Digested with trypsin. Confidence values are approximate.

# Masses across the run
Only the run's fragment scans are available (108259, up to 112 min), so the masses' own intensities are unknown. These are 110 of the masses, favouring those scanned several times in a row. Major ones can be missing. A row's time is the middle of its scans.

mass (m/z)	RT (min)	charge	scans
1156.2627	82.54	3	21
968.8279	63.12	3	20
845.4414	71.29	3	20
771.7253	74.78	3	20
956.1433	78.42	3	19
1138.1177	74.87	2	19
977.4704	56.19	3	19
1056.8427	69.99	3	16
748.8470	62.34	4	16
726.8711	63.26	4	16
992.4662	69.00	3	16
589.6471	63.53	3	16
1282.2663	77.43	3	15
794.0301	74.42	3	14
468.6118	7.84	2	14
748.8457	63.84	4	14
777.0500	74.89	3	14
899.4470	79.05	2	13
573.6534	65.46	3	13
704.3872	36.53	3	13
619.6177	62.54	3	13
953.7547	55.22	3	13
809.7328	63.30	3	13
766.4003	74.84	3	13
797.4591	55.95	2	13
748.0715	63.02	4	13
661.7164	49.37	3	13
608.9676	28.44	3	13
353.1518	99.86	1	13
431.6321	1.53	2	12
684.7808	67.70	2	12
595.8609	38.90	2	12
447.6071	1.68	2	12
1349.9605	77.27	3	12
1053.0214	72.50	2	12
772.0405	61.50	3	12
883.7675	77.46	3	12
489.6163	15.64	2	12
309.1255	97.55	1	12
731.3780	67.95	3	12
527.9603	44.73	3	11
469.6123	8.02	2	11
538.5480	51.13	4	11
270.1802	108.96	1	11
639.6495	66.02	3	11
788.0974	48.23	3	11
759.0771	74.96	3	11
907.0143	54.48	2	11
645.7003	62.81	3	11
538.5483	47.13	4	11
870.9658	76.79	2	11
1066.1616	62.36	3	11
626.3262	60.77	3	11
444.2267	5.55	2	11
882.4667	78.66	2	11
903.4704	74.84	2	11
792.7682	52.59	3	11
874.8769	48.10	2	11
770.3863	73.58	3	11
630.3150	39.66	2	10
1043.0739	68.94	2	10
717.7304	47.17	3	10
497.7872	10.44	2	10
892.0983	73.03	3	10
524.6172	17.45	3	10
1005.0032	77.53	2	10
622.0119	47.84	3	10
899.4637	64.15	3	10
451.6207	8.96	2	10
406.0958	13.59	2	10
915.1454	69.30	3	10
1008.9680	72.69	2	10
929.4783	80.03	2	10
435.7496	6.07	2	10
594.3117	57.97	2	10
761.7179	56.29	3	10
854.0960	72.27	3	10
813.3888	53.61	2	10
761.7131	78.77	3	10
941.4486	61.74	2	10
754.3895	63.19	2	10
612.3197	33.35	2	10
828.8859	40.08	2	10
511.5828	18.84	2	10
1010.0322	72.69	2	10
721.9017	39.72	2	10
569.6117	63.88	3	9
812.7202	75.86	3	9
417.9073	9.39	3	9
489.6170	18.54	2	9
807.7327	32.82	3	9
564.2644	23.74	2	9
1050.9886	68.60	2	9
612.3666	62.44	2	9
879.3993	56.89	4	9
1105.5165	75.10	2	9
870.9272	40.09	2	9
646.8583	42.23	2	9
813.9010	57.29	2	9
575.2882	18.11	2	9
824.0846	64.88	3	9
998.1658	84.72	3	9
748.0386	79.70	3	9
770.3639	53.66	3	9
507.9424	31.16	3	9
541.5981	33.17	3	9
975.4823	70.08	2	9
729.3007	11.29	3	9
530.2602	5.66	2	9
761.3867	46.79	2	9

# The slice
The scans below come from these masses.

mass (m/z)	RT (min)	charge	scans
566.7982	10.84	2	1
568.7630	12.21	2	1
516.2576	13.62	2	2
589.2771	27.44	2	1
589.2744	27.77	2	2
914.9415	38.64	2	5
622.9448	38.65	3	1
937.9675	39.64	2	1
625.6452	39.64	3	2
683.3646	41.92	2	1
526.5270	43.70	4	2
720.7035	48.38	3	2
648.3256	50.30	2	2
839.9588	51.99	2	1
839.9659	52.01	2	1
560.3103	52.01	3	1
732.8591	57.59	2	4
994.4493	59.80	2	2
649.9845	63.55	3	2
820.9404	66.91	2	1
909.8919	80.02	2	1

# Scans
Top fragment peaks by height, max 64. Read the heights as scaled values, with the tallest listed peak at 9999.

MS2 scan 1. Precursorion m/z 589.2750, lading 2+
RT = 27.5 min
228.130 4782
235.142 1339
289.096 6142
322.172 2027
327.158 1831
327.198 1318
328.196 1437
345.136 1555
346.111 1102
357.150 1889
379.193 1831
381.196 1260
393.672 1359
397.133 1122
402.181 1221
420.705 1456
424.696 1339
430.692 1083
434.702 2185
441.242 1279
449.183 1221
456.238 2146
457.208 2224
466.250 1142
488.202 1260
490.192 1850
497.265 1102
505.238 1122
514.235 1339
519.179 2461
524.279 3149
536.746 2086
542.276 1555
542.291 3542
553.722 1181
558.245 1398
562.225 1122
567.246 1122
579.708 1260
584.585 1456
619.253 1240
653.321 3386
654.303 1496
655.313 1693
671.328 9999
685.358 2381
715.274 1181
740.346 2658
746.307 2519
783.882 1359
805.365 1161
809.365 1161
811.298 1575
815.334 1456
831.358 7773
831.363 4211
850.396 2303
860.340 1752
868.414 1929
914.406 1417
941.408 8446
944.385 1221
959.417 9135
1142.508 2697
Assignments: {"671.328": "b6", "959.417": "b8", "941.408": "b8-H2O", "228.130": "b2", "831.363": "b7", "542.291": "b5", "653.321": "b6-H2O", "524.279": "b5-H2O", "519.179": "internal TEC[Carbamidomethyl]Q", "490.192": "y4-NH3", "345.136": "internal NTE", "654.303": "b6-NH3", "327.198": "b3", "441.242": "b4"}
Sequence: INVNTEC[Carbamidomethyl]QLS [0.99]

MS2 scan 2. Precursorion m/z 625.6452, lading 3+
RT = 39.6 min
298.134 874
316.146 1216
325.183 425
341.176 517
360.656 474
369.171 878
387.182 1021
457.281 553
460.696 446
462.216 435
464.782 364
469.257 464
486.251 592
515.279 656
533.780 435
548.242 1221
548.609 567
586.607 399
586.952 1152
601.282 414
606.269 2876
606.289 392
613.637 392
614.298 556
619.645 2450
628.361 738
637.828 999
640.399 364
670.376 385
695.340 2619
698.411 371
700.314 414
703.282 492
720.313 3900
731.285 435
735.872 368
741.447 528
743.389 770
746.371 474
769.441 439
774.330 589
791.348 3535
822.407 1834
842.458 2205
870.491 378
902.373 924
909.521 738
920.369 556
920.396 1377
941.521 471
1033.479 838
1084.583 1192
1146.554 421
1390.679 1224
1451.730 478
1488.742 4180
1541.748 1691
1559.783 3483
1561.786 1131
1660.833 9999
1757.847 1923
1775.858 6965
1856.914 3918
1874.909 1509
Assignments: {"1660.833": "y16", "1775.858": "y17", "1488.742": "y14", "720.313": "y7", "791.348": "y8", "1559.783": "y15", "606.269": "y6", "695.340": "y13++", "619.645": "prec-H2O+++", "842.458": "b8", "1757.847": "y17-H2O", "822.407": "y16-NH3++", "1874.909": "prec", "920.396": "y9", "316.146": "b3", "1084.583": "b10", "387.182": "b4", "637.828": "y12++", "902.373": "y9-H2O", "369.171": "b4-H2O", "298.134": "b3-H2O", "1033.479": "y10", "486.251": "b5", "774.330": "y8-NH3", "703.282": "y7-NH3", "360.656": "y7++", "460.696": "y9++", "462.216": "y4", "1146.554": "y11", "601.282": "b6", "735.872": "y14-H2O++"}
Sequence: VDTAVDKLLEANGSDEAK [0.99]

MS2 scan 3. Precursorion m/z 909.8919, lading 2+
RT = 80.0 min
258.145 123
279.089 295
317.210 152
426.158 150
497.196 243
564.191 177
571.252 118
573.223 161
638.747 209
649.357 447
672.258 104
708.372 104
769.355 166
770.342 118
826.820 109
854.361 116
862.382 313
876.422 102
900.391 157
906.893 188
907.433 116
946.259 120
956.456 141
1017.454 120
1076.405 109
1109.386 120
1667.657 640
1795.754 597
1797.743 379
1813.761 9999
Assignments: {"649.357": "y5", "497.196": "b4", "769.355": "y12++", "426.158": "b3", "956.456": "y7", "258.145": "y2-H2O"}
Sequence: DYFATFDC[Carbamidomethyl]FPIYEK with an M+3 precursor [0.85]

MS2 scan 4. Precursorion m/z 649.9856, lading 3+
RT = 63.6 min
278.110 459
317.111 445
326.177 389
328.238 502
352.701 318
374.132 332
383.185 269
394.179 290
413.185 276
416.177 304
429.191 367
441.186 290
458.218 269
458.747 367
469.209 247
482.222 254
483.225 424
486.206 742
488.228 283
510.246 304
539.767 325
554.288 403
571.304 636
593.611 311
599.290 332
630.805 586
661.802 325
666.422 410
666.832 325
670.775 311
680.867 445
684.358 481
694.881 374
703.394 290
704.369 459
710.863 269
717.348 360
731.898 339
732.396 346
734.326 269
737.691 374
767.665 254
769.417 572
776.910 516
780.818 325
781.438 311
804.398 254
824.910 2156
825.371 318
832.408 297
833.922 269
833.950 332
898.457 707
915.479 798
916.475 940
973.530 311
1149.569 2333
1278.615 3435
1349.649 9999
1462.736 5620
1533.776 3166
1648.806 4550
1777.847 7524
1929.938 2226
Assignments: {"1349.649": "y11", "1777.847": "y15", "1462.736": "y12", "1648.806": "y14", "1278.615": "y10", "1533.776": "y13", "1149.569": "y9", "824.910": "y14++", "915.479": "y7", "898.457": "y7-NH3", "630.805": "y10-H2O++", "539.767": "y8++", "666.832": "y11-NH3++", "703.394": "y5"}
Sequence: GIEDALAEAYPDWSVRR [0.99]

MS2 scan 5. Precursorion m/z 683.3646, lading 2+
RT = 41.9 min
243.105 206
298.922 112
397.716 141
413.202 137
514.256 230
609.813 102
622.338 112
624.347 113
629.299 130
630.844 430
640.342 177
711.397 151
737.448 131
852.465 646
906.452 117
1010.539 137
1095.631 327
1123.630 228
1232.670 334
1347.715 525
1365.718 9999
Assignments: {"1365.718": "prec", "852.465": "b7", "630.844": "b11++", "1095.631": "a10", "514.256": "y5", "1123.630": "b10", "243.105": "y2", "1010.539": "b9", "737.448": "b6", "629.299": "y6", "622.338": "b11-NH3++"}
Sequence: RPAIWIDTGIHS [0.90]

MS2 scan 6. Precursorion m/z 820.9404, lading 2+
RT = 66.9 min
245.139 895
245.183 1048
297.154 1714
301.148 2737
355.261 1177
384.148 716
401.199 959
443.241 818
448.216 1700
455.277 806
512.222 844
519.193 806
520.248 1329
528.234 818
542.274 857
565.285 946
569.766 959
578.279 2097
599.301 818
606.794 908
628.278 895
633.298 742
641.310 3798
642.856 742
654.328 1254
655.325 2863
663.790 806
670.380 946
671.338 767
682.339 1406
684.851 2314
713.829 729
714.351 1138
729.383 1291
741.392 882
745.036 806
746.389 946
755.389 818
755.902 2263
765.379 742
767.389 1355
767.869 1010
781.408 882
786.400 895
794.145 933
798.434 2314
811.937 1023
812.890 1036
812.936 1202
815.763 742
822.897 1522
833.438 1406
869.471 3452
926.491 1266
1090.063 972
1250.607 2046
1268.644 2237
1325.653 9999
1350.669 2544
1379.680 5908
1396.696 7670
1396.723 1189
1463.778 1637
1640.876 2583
Assignments: {"1325.653": "b13", "1396.696": "b14", "1379.680": "b14-NH3", "869.471": "b8", "1640.876": "prec", "798.434": "b7", "1268.644": "b12", "578.279": "b11++", "1250.607": "b12-H2O", "926.491": "b9", "654.328": "b13-H2O++", "245.183": "y2", "811.937": "prec-H2O++", "569.766": "b11-NH3++", "670.380": "b6", "746.389": "b15-H2O++", "781.408": "b7-NH3", "755.389": "b15++"}
Sequence: KLLDEAQAGDNIGALL [0.99]

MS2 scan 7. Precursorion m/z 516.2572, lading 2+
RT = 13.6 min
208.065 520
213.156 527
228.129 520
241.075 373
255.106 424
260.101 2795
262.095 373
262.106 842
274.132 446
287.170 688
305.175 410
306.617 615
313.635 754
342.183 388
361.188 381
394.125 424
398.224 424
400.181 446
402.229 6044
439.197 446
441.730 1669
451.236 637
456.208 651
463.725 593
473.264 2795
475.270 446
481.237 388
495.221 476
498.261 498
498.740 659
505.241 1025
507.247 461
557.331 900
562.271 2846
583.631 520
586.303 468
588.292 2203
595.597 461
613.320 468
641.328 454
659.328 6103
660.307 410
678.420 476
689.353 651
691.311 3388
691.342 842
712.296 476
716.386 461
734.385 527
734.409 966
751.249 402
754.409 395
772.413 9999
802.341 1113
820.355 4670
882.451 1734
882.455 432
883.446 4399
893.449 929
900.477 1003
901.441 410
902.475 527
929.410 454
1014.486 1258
Assignments: {"772.413": "y8", "659.328": "y7", "402.229": "y4", "883.446": "y9-NH3", "260.101": "b2", "473.264": "y5", "588.292": "y6", "441.730": "y9-H2O++", "900.477": "y9", "287.170": "y3-H2O", "228.129": "y5-H2O++", "507.247": "prec-H2O++", "641.328": "y7-H2O", "882.455": "y9-H2O", "305.175": "y3", "754.409": "y8-H2O"}
Sequence: MQIADAPTGK [0.99]

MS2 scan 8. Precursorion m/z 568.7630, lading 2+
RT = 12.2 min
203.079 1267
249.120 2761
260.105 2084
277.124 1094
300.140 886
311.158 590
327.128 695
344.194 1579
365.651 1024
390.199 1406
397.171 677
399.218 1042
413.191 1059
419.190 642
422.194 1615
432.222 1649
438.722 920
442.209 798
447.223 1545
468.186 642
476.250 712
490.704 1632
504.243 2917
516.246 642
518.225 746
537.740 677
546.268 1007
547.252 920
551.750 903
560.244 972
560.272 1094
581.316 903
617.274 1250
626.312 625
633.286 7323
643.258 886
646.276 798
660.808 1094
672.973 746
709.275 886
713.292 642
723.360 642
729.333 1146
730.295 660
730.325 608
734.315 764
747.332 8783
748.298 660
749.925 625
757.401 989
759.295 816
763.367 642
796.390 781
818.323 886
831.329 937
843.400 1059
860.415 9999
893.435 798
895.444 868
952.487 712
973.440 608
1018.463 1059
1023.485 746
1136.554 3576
Assignments: none
Sequence: unknown

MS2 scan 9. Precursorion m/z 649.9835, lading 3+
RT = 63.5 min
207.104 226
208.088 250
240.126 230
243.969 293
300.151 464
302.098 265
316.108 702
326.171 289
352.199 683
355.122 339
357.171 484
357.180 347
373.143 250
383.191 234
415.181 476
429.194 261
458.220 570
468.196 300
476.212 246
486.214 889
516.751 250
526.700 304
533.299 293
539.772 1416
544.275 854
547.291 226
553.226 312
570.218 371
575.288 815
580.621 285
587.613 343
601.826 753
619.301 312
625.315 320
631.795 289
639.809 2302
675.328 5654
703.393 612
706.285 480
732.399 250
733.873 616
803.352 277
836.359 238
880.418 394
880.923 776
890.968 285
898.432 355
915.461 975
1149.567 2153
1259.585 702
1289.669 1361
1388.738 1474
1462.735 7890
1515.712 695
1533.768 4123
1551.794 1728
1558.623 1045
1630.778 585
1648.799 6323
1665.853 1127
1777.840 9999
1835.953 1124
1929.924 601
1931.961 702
The same precursor as scan 4 and at about the same time. The peaks in common include that scan's y5, y7, y8++, y9, y12, y13, y14 and y15.
Assignments: {"1777.840": "y15", "1462.735": "y12", "1648.799": "y14", "675.328": "y11++", "1533.768": "y13", "639.809": "y10++", "1149.567": "y9", "539.772": "y8++", "915.461": "y7", "486.214": "b5", "575.288": "y9++", "880.923": "y15-NH3++", "352.199": "y5++", "703.393": "y5", "1630.778": "y14-H2O", "458.220": "a5", "415.181": "b4", "300.151": "b3", "880.418": "y15-H2O++", "898.432": "y7-NH3", "468.196": "b5-H2O", "429.194": "internal IEDA"}
Sequence: GIEDALAEAYPDWSVRR [0.99]
Another precursor seems to contribute: IGLNYVSC[Carbamidomethyl]SPFRVPIAR/3 at m/z 650.35, with y11 1289.669, y12 1388.738, y13 1551.794, y16 1835.953

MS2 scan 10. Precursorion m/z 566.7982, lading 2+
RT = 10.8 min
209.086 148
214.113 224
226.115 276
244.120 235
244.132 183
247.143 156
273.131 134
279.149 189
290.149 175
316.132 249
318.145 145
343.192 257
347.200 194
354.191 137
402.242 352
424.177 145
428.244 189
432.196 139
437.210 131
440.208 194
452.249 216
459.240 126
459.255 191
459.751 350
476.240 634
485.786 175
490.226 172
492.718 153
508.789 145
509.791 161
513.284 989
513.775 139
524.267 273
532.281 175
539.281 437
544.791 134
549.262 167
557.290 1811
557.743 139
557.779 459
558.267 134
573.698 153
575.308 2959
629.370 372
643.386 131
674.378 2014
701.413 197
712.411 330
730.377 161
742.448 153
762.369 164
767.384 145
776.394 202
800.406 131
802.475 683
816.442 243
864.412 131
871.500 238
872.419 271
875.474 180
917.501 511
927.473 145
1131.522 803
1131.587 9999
Assignments: none
Sequence: no confident match

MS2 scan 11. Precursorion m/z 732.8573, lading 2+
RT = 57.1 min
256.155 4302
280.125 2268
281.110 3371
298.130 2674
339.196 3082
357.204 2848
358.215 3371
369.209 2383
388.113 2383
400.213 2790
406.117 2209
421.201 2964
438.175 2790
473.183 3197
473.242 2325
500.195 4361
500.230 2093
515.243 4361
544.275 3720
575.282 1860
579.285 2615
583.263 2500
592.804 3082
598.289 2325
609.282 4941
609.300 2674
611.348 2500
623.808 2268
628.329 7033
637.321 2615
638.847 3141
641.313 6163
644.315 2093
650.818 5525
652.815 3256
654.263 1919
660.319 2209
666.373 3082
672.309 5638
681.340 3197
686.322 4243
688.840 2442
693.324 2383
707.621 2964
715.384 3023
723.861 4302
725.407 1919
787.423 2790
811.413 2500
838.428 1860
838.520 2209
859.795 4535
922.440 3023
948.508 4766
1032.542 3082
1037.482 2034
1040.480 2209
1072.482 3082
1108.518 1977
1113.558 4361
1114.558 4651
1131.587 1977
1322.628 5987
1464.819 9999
Assignments: {"641.313": "b13-H2O++", "1322.628": "y12", "672.309": "b7", "609.282": "y5", "1114.558": "b11 13C", "1113.558": "b11", "723.861": "prec-H2O++", "281.110": "y2", "652.815": "y12-H2O++", "339.196": "b4-H2O", "592.804": "b12++", "922.440": "y8", "357.204": "b4", "400.213": "internal AKEA", "644.315": "a7", "1037.482": "y9", "1108.518": "y10", "838.428": "b9-H2O"}
Sequence: AALTADEIAKEADF [0.99]

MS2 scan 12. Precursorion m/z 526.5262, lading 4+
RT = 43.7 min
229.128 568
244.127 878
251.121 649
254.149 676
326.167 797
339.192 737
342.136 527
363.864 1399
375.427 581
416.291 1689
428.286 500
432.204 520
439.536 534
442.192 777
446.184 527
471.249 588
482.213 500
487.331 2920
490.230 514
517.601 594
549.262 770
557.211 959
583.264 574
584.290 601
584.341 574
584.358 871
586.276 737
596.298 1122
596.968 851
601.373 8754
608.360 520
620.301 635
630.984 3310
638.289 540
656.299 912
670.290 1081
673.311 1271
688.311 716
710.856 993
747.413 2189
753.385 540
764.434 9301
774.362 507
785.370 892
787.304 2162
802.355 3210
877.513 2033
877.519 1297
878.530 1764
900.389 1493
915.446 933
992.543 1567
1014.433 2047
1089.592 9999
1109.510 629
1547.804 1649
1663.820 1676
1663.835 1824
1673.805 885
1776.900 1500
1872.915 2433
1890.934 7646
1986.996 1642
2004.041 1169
Assignments: {"1089.592": "y9", "764.434": "y6", "601.373": "y5", "1890.934": "y16", "630.984": "y16+++", "487.331": "y4", "1872.915": "y16-H2O", "747.413": "y6-NH3", "1663.835": "y14", "416.291": "y3", "1986.996": "y17-NH3", "992.543": "y8", "1776.900": "y15", "363.864": "y9+++", "877.519": "y7", "2004.041": "y17", "710.856": "y12++", "244.127": "internal DK", "326.167": "internal PDI", "471.249": "internal NLDK", "584.341": "y5-NH3", "446.184": "internal DKDS"}
Sequence: VINLDKDSEPDIYNAIKR [0.99]

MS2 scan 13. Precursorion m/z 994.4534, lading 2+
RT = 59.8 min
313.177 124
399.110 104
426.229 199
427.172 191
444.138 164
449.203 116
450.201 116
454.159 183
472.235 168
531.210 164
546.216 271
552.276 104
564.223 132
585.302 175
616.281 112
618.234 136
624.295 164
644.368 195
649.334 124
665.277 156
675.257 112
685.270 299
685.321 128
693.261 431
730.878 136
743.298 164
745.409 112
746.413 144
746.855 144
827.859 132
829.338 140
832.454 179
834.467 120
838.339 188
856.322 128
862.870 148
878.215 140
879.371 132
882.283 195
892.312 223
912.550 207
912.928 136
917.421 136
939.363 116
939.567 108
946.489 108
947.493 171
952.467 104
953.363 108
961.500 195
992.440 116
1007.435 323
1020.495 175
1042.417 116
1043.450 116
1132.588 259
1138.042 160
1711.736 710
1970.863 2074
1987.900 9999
Assignments: {"1987.900": "prec", "1711.736": "y14", "693.261": "b6", "546.216": "b5-H2O", "1132.588": "y9", "644.368": "y5", "838.339": "b7-H2O", "832.454": "y7", "665.277": "a6", "912.928": "y15++", "564.223": "b5", "827.859": "y13++", "856.322": "b7", "449.203": "b4", "1042.417": "b8", "675.257": "b6-H2O", "745.409": "y6", "946.489": "y8"}
Sequence: YLGDDEYWNSTQEVLR [0.99]

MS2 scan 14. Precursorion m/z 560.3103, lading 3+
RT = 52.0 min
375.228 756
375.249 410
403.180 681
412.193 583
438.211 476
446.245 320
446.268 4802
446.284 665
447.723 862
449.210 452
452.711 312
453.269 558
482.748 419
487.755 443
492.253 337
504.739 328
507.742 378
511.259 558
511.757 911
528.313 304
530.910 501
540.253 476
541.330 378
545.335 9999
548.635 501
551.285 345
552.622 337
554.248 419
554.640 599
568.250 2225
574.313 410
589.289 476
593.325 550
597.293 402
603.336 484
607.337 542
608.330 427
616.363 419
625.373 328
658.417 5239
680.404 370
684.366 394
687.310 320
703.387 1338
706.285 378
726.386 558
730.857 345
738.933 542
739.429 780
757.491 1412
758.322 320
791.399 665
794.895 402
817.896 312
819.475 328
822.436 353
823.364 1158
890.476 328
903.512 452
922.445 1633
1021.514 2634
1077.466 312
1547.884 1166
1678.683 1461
Assignments: {"545.335": "y5", "658.417": "y6", "446.268": "y4", "1021.514": "b10", "568.250": "b5", "922.445": "b9", "757.491": "y7", "703.387": "b14++", "1547.884": "y15", "823.364": "b8", "739.429": "y14++ 13C", "375.228": "y3", "403.180": "b8-H2O++", "554.640": "prec-NH3+++", "412.193": "b8++", "511.259": "b10++", "738.933": "y14++", "608.330": "b12-H2O++", "616.363": "y12-NH3++", "528.313": "y5-NH3"}
Sequence: MADLHPSAVVIVATVR [0.99]

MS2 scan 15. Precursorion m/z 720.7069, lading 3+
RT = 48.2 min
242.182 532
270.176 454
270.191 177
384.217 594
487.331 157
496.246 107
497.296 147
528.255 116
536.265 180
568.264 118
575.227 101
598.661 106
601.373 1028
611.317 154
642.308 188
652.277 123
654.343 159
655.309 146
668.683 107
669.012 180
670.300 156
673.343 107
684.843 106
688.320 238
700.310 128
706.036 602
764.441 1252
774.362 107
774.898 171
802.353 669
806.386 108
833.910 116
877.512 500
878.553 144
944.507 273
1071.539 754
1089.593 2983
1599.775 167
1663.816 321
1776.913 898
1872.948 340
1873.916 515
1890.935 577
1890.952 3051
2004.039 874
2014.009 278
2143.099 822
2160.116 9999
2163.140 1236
Compared with scan 12, this peptide measures about 57.02 Da heavier. Recurring here: that scan's y5, y6, y7, y9, y14, y15, y16 and y17.
Assignments: {"2160.116": "prec", "1890.952": "y16", "1089.593": "y9", "764.441": "y6", "601.373": "y5", "1776.913": "y15", "2004.039": "y17", "1071.539": "b9", "384.217": "b3", "242.182": "a2", "1873.916": "y16-NH3", "877.512": "y7", "270.176": "b2", "1872.948": "y16-H2O", "1663.816": "y14", "642.308": "b11++", "536.265": "b9++", "669.012": "y17+++ 13C", "774.898": "y13++", "487.331": "y4", "497.296": "b4", "668.683": "y17+++"}
Sequence: [Carbamidomethyl]-VINLDKDSEPDIYNAIKR [0.75]

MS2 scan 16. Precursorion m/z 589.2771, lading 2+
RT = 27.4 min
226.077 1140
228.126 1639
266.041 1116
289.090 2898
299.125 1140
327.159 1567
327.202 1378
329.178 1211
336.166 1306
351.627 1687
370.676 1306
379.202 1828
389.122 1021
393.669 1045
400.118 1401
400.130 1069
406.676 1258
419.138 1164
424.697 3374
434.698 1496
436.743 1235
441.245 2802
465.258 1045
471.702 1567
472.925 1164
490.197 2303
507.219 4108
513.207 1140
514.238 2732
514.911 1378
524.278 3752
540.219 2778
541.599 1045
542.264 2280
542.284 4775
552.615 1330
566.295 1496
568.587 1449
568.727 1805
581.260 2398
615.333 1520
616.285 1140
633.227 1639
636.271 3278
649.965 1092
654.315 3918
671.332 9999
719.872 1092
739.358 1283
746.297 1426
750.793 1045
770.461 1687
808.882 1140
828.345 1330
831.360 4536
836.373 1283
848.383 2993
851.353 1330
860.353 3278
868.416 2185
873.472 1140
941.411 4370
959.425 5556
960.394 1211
The same precursor as scan 1 and at about the same time. Shared peaks include that scan's b3, b4, b5, b6, b7 and b8.
Assignments: {"671.332": "b6", "959.425": "b8", "542.284": "b5", "831.360": "b7", "941.411": "b8-H2O", "507.219": "y4", "654.315": "b6-NH3", "524.278": "b5-H2O", "636.271": "y5", "441.245": "b4", "490.197": "y4-NH3", "327.202": "b3", "851.353": "y7", "329.178": "y3-H2O"}
Sequence: INVNTEC[Carbamidomethyl]QLS [0.99]

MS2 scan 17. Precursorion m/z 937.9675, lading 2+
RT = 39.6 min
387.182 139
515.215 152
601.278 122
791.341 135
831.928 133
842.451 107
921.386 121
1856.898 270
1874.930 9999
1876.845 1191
The same neutral mass as scan 2, in a different charge state and at about the same time. The peaks in common include that scan's b4, b6, b8 and y8.
Assignments: {"1874.930": "prec", "387.182": "b4", "791.341": "y8", "601.278": "b6", "842.451": "b8"}
Sequence: VDTAVDKLLEANGSDEAK [0.60]

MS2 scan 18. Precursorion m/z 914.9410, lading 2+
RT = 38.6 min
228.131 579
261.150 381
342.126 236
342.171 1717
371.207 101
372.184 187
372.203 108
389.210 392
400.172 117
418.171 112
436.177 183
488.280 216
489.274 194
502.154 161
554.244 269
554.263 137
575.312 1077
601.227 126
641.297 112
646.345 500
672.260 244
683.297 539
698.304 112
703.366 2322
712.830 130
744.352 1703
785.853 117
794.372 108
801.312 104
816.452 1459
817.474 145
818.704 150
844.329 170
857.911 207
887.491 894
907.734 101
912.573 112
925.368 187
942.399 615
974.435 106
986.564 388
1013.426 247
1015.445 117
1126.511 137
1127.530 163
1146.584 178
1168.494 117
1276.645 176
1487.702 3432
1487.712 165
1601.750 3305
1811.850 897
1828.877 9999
Assignments: {"1828.877": "prec", "1601.750": "y16", "703.366": "y8", "342.171": "b3", "744.352": "y15++", "816.452": "y9", "575.312": "y6", "887.491": "y10", "942.399": "b8", "228.131": "b2", "683.297": "b6", "646.345": "y7", "389.210": "y4", "986.564": "y11", "261.150": "y3", "1013.426": "b9", "672.260": "internal PDEC[Carbamidomethyl]VA", "342.126": "internal PDE", "488.280": "y5", "857.911": "y17++", "372.184": "y4-NH3", "925.368": "b8-NH3", "1146.584": "y12", "1487.712": "y15", "502.154": "internal PDEC[Carbamidomethyl]", "554.263": "b5", "1126.511": "b10", "601.227": "internal PDEC[Carbamidomethyl]V"}
Sequence: NLNPDEC[Carbamidomethyl]VALGASVQGGK [0.99]

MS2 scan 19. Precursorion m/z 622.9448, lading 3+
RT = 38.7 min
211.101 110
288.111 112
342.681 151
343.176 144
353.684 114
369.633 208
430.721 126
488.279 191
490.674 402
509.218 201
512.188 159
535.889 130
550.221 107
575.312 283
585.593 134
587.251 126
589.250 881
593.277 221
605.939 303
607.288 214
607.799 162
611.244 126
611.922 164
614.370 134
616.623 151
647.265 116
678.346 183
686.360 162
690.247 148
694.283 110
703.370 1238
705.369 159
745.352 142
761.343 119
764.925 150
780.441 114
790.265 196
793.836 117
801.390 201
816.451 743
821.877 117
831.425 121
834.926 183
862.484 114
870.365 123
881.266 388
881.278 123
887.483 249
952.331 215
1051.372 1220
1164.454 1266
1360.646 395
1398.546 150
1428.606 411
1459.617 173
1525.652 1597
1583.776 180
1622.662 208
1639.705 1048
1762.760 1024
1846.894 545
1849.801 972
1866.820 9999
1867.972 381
Relative to scan 18, the neutral mass is about 37.95 Da heavier. Shared peaks include that scan's y5, y6, y8, y9 and y10. Moved by the same mass: that scan's b9 to 1051.372, b10 to 1164.454, y15 to 1525.652, y16 to 1639.705.
Assignments: {"1866.820": "prec", "1525.652": "y15", "1164.454": "b10", "703.370": "y8", "1051.372": "b9", "1639.705": "y16", "816.451": "y9", "1428.606": "y14", "575.312": "y6", "887.483": "y10", "1622.662": "y16-NH3", "509.218": "y15+++", "488.279": "y5", "343.176": "y8-H2O++", "881.278": "b7"}
Sequence: NLNPDEC[Carbamidomethyl]VALGASVQGGK plus a calcium ion in place of two protons (+37.947 Da), site not determined [0.90]

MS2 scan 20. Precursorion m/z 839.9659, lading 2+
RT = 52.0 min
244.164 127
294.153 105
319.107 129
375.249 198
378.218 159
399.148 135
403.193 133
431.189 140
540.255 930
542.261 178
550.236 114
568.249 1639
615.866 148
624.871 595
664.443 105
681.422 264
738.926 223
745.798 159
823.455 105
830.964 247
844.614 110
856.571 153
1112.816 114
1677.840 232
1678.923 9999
Assignments: {"1678.923": "prec", "568.249": "b5", "540.255": "a5", "624.871": "y12++", "681.422": "y13++", "830.964": "prec-H2O++", "738.926": "y14++", "856.571": "y8", "615.866": "y12-H2O++", "431.189": "b4", "403.193": "b8-H2O++", "550.236": "b5-H2O"}
Sequence: MADLHPSAVVIVATVR [0.90]

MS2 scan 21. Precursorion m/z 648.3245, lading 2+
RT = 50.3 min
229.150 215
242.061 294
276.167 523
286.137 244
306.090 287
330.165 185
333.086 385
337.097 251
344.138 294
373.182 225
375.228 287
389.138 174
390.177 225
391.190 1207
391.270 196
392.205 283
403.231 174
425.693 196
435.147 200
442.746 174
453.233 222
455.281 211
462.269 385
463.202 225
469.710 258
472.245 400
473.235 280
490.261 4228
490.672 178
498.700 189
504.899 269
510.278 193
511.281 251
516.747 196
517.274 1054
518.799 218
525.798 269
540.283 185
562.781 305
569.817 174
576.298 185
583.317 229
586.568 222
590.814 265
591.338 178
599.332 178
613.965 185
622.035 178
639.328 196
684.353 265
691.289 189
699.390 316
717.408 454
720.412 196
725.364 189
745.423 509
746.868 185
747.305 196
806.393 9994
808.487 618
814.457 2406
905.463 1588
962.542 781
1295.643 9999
Assignments: {"1295.643": "prec", "806.393": "y7", "490.261": "b4", "905.463": "y8", "391.190": "b3", "517.274": "y9++", "276.167": "internal FK", "472.245": "b4-H2O", "462.269": "a4", "473.235": "b4-NH3", "590.814": "y10++", "373.182": "b3-H2O", "463.202": "y4", "453.233": "y8++", "516.747": "b9-H2O++", "639.328": "prec-H2O++"}
Sequence: DFKVPFVC[Carbamidomethyl]GAR [0.95]

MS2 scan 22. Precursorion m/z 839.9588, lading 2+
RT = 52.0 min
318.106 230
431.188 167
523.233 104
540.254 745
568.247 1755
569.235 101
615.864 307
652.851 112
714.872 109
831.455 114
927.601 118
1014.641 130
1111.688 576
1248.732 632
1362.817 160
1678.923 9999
Assignments: {"1678.923": "prec", "568.247": "b5", "540.254": "a5", "1248.732": "y12", "1111.688": "y11", "615.864": "y12-H2O++", "318.106": "b3", "431.188": "b4", "1014.641": "y10", "927.601": "y9", "831.455": "prec-NH3++", "652.851": "b13++"}
Sequence: MADLHPSAVVIVATVR [0.90]

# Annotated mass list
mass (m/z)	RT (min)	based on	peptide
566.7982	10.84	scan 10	unassigned
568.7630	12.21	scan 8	unassigned
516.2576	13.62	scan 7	MQIADAPTGK
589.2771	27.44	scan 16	INVNTEC[Carbamidomethyl]QLS
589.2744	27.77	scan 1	INVNTEC[Carbamidomethyl]QLS
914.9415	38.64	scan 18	NLNPDEC[Carbamidomethyl]VALGASVQGGK
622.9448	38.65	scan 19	NLNPDEC[Carbamidomethyl]VALGASVQGGK with a calcium ion in place of two protons (+37.947 Da); the site is not settled
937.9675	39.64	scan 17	VDTAVDKLLEANGSDEAK (uncertain)
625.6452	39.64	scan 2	VDTAVDKLLEANGSDEAK
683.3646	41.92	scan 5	RPAIWIDTGIHS
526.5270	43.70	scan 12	VINLDKDSEPDIYNAIKR
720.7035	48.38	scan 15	[Carbamidomethyl]-VINLDKDSEPDIYNAIKR (uncertain)
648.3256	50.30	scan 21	DFKVPFVC[Carbamidomethyl]GAR
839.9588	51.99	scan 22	MADLHPSAVVIVATVR
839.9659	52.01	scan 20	MADLHPSAVVIVATVR
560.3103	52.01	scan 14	MADLHPSAVVIVATVR
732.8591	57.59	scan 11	AALTADEIAKEADF
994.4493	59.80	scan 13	YLGDDEYWNSTQEVLR
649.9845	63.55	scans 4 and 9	GIEDALAEAYPDWSVRR
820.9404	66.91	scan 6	KLLDEAQAGDNIGALL
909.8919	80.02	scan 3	DYFATFDC[Carbamidomethyl]FPIYEK with an M+3 precursor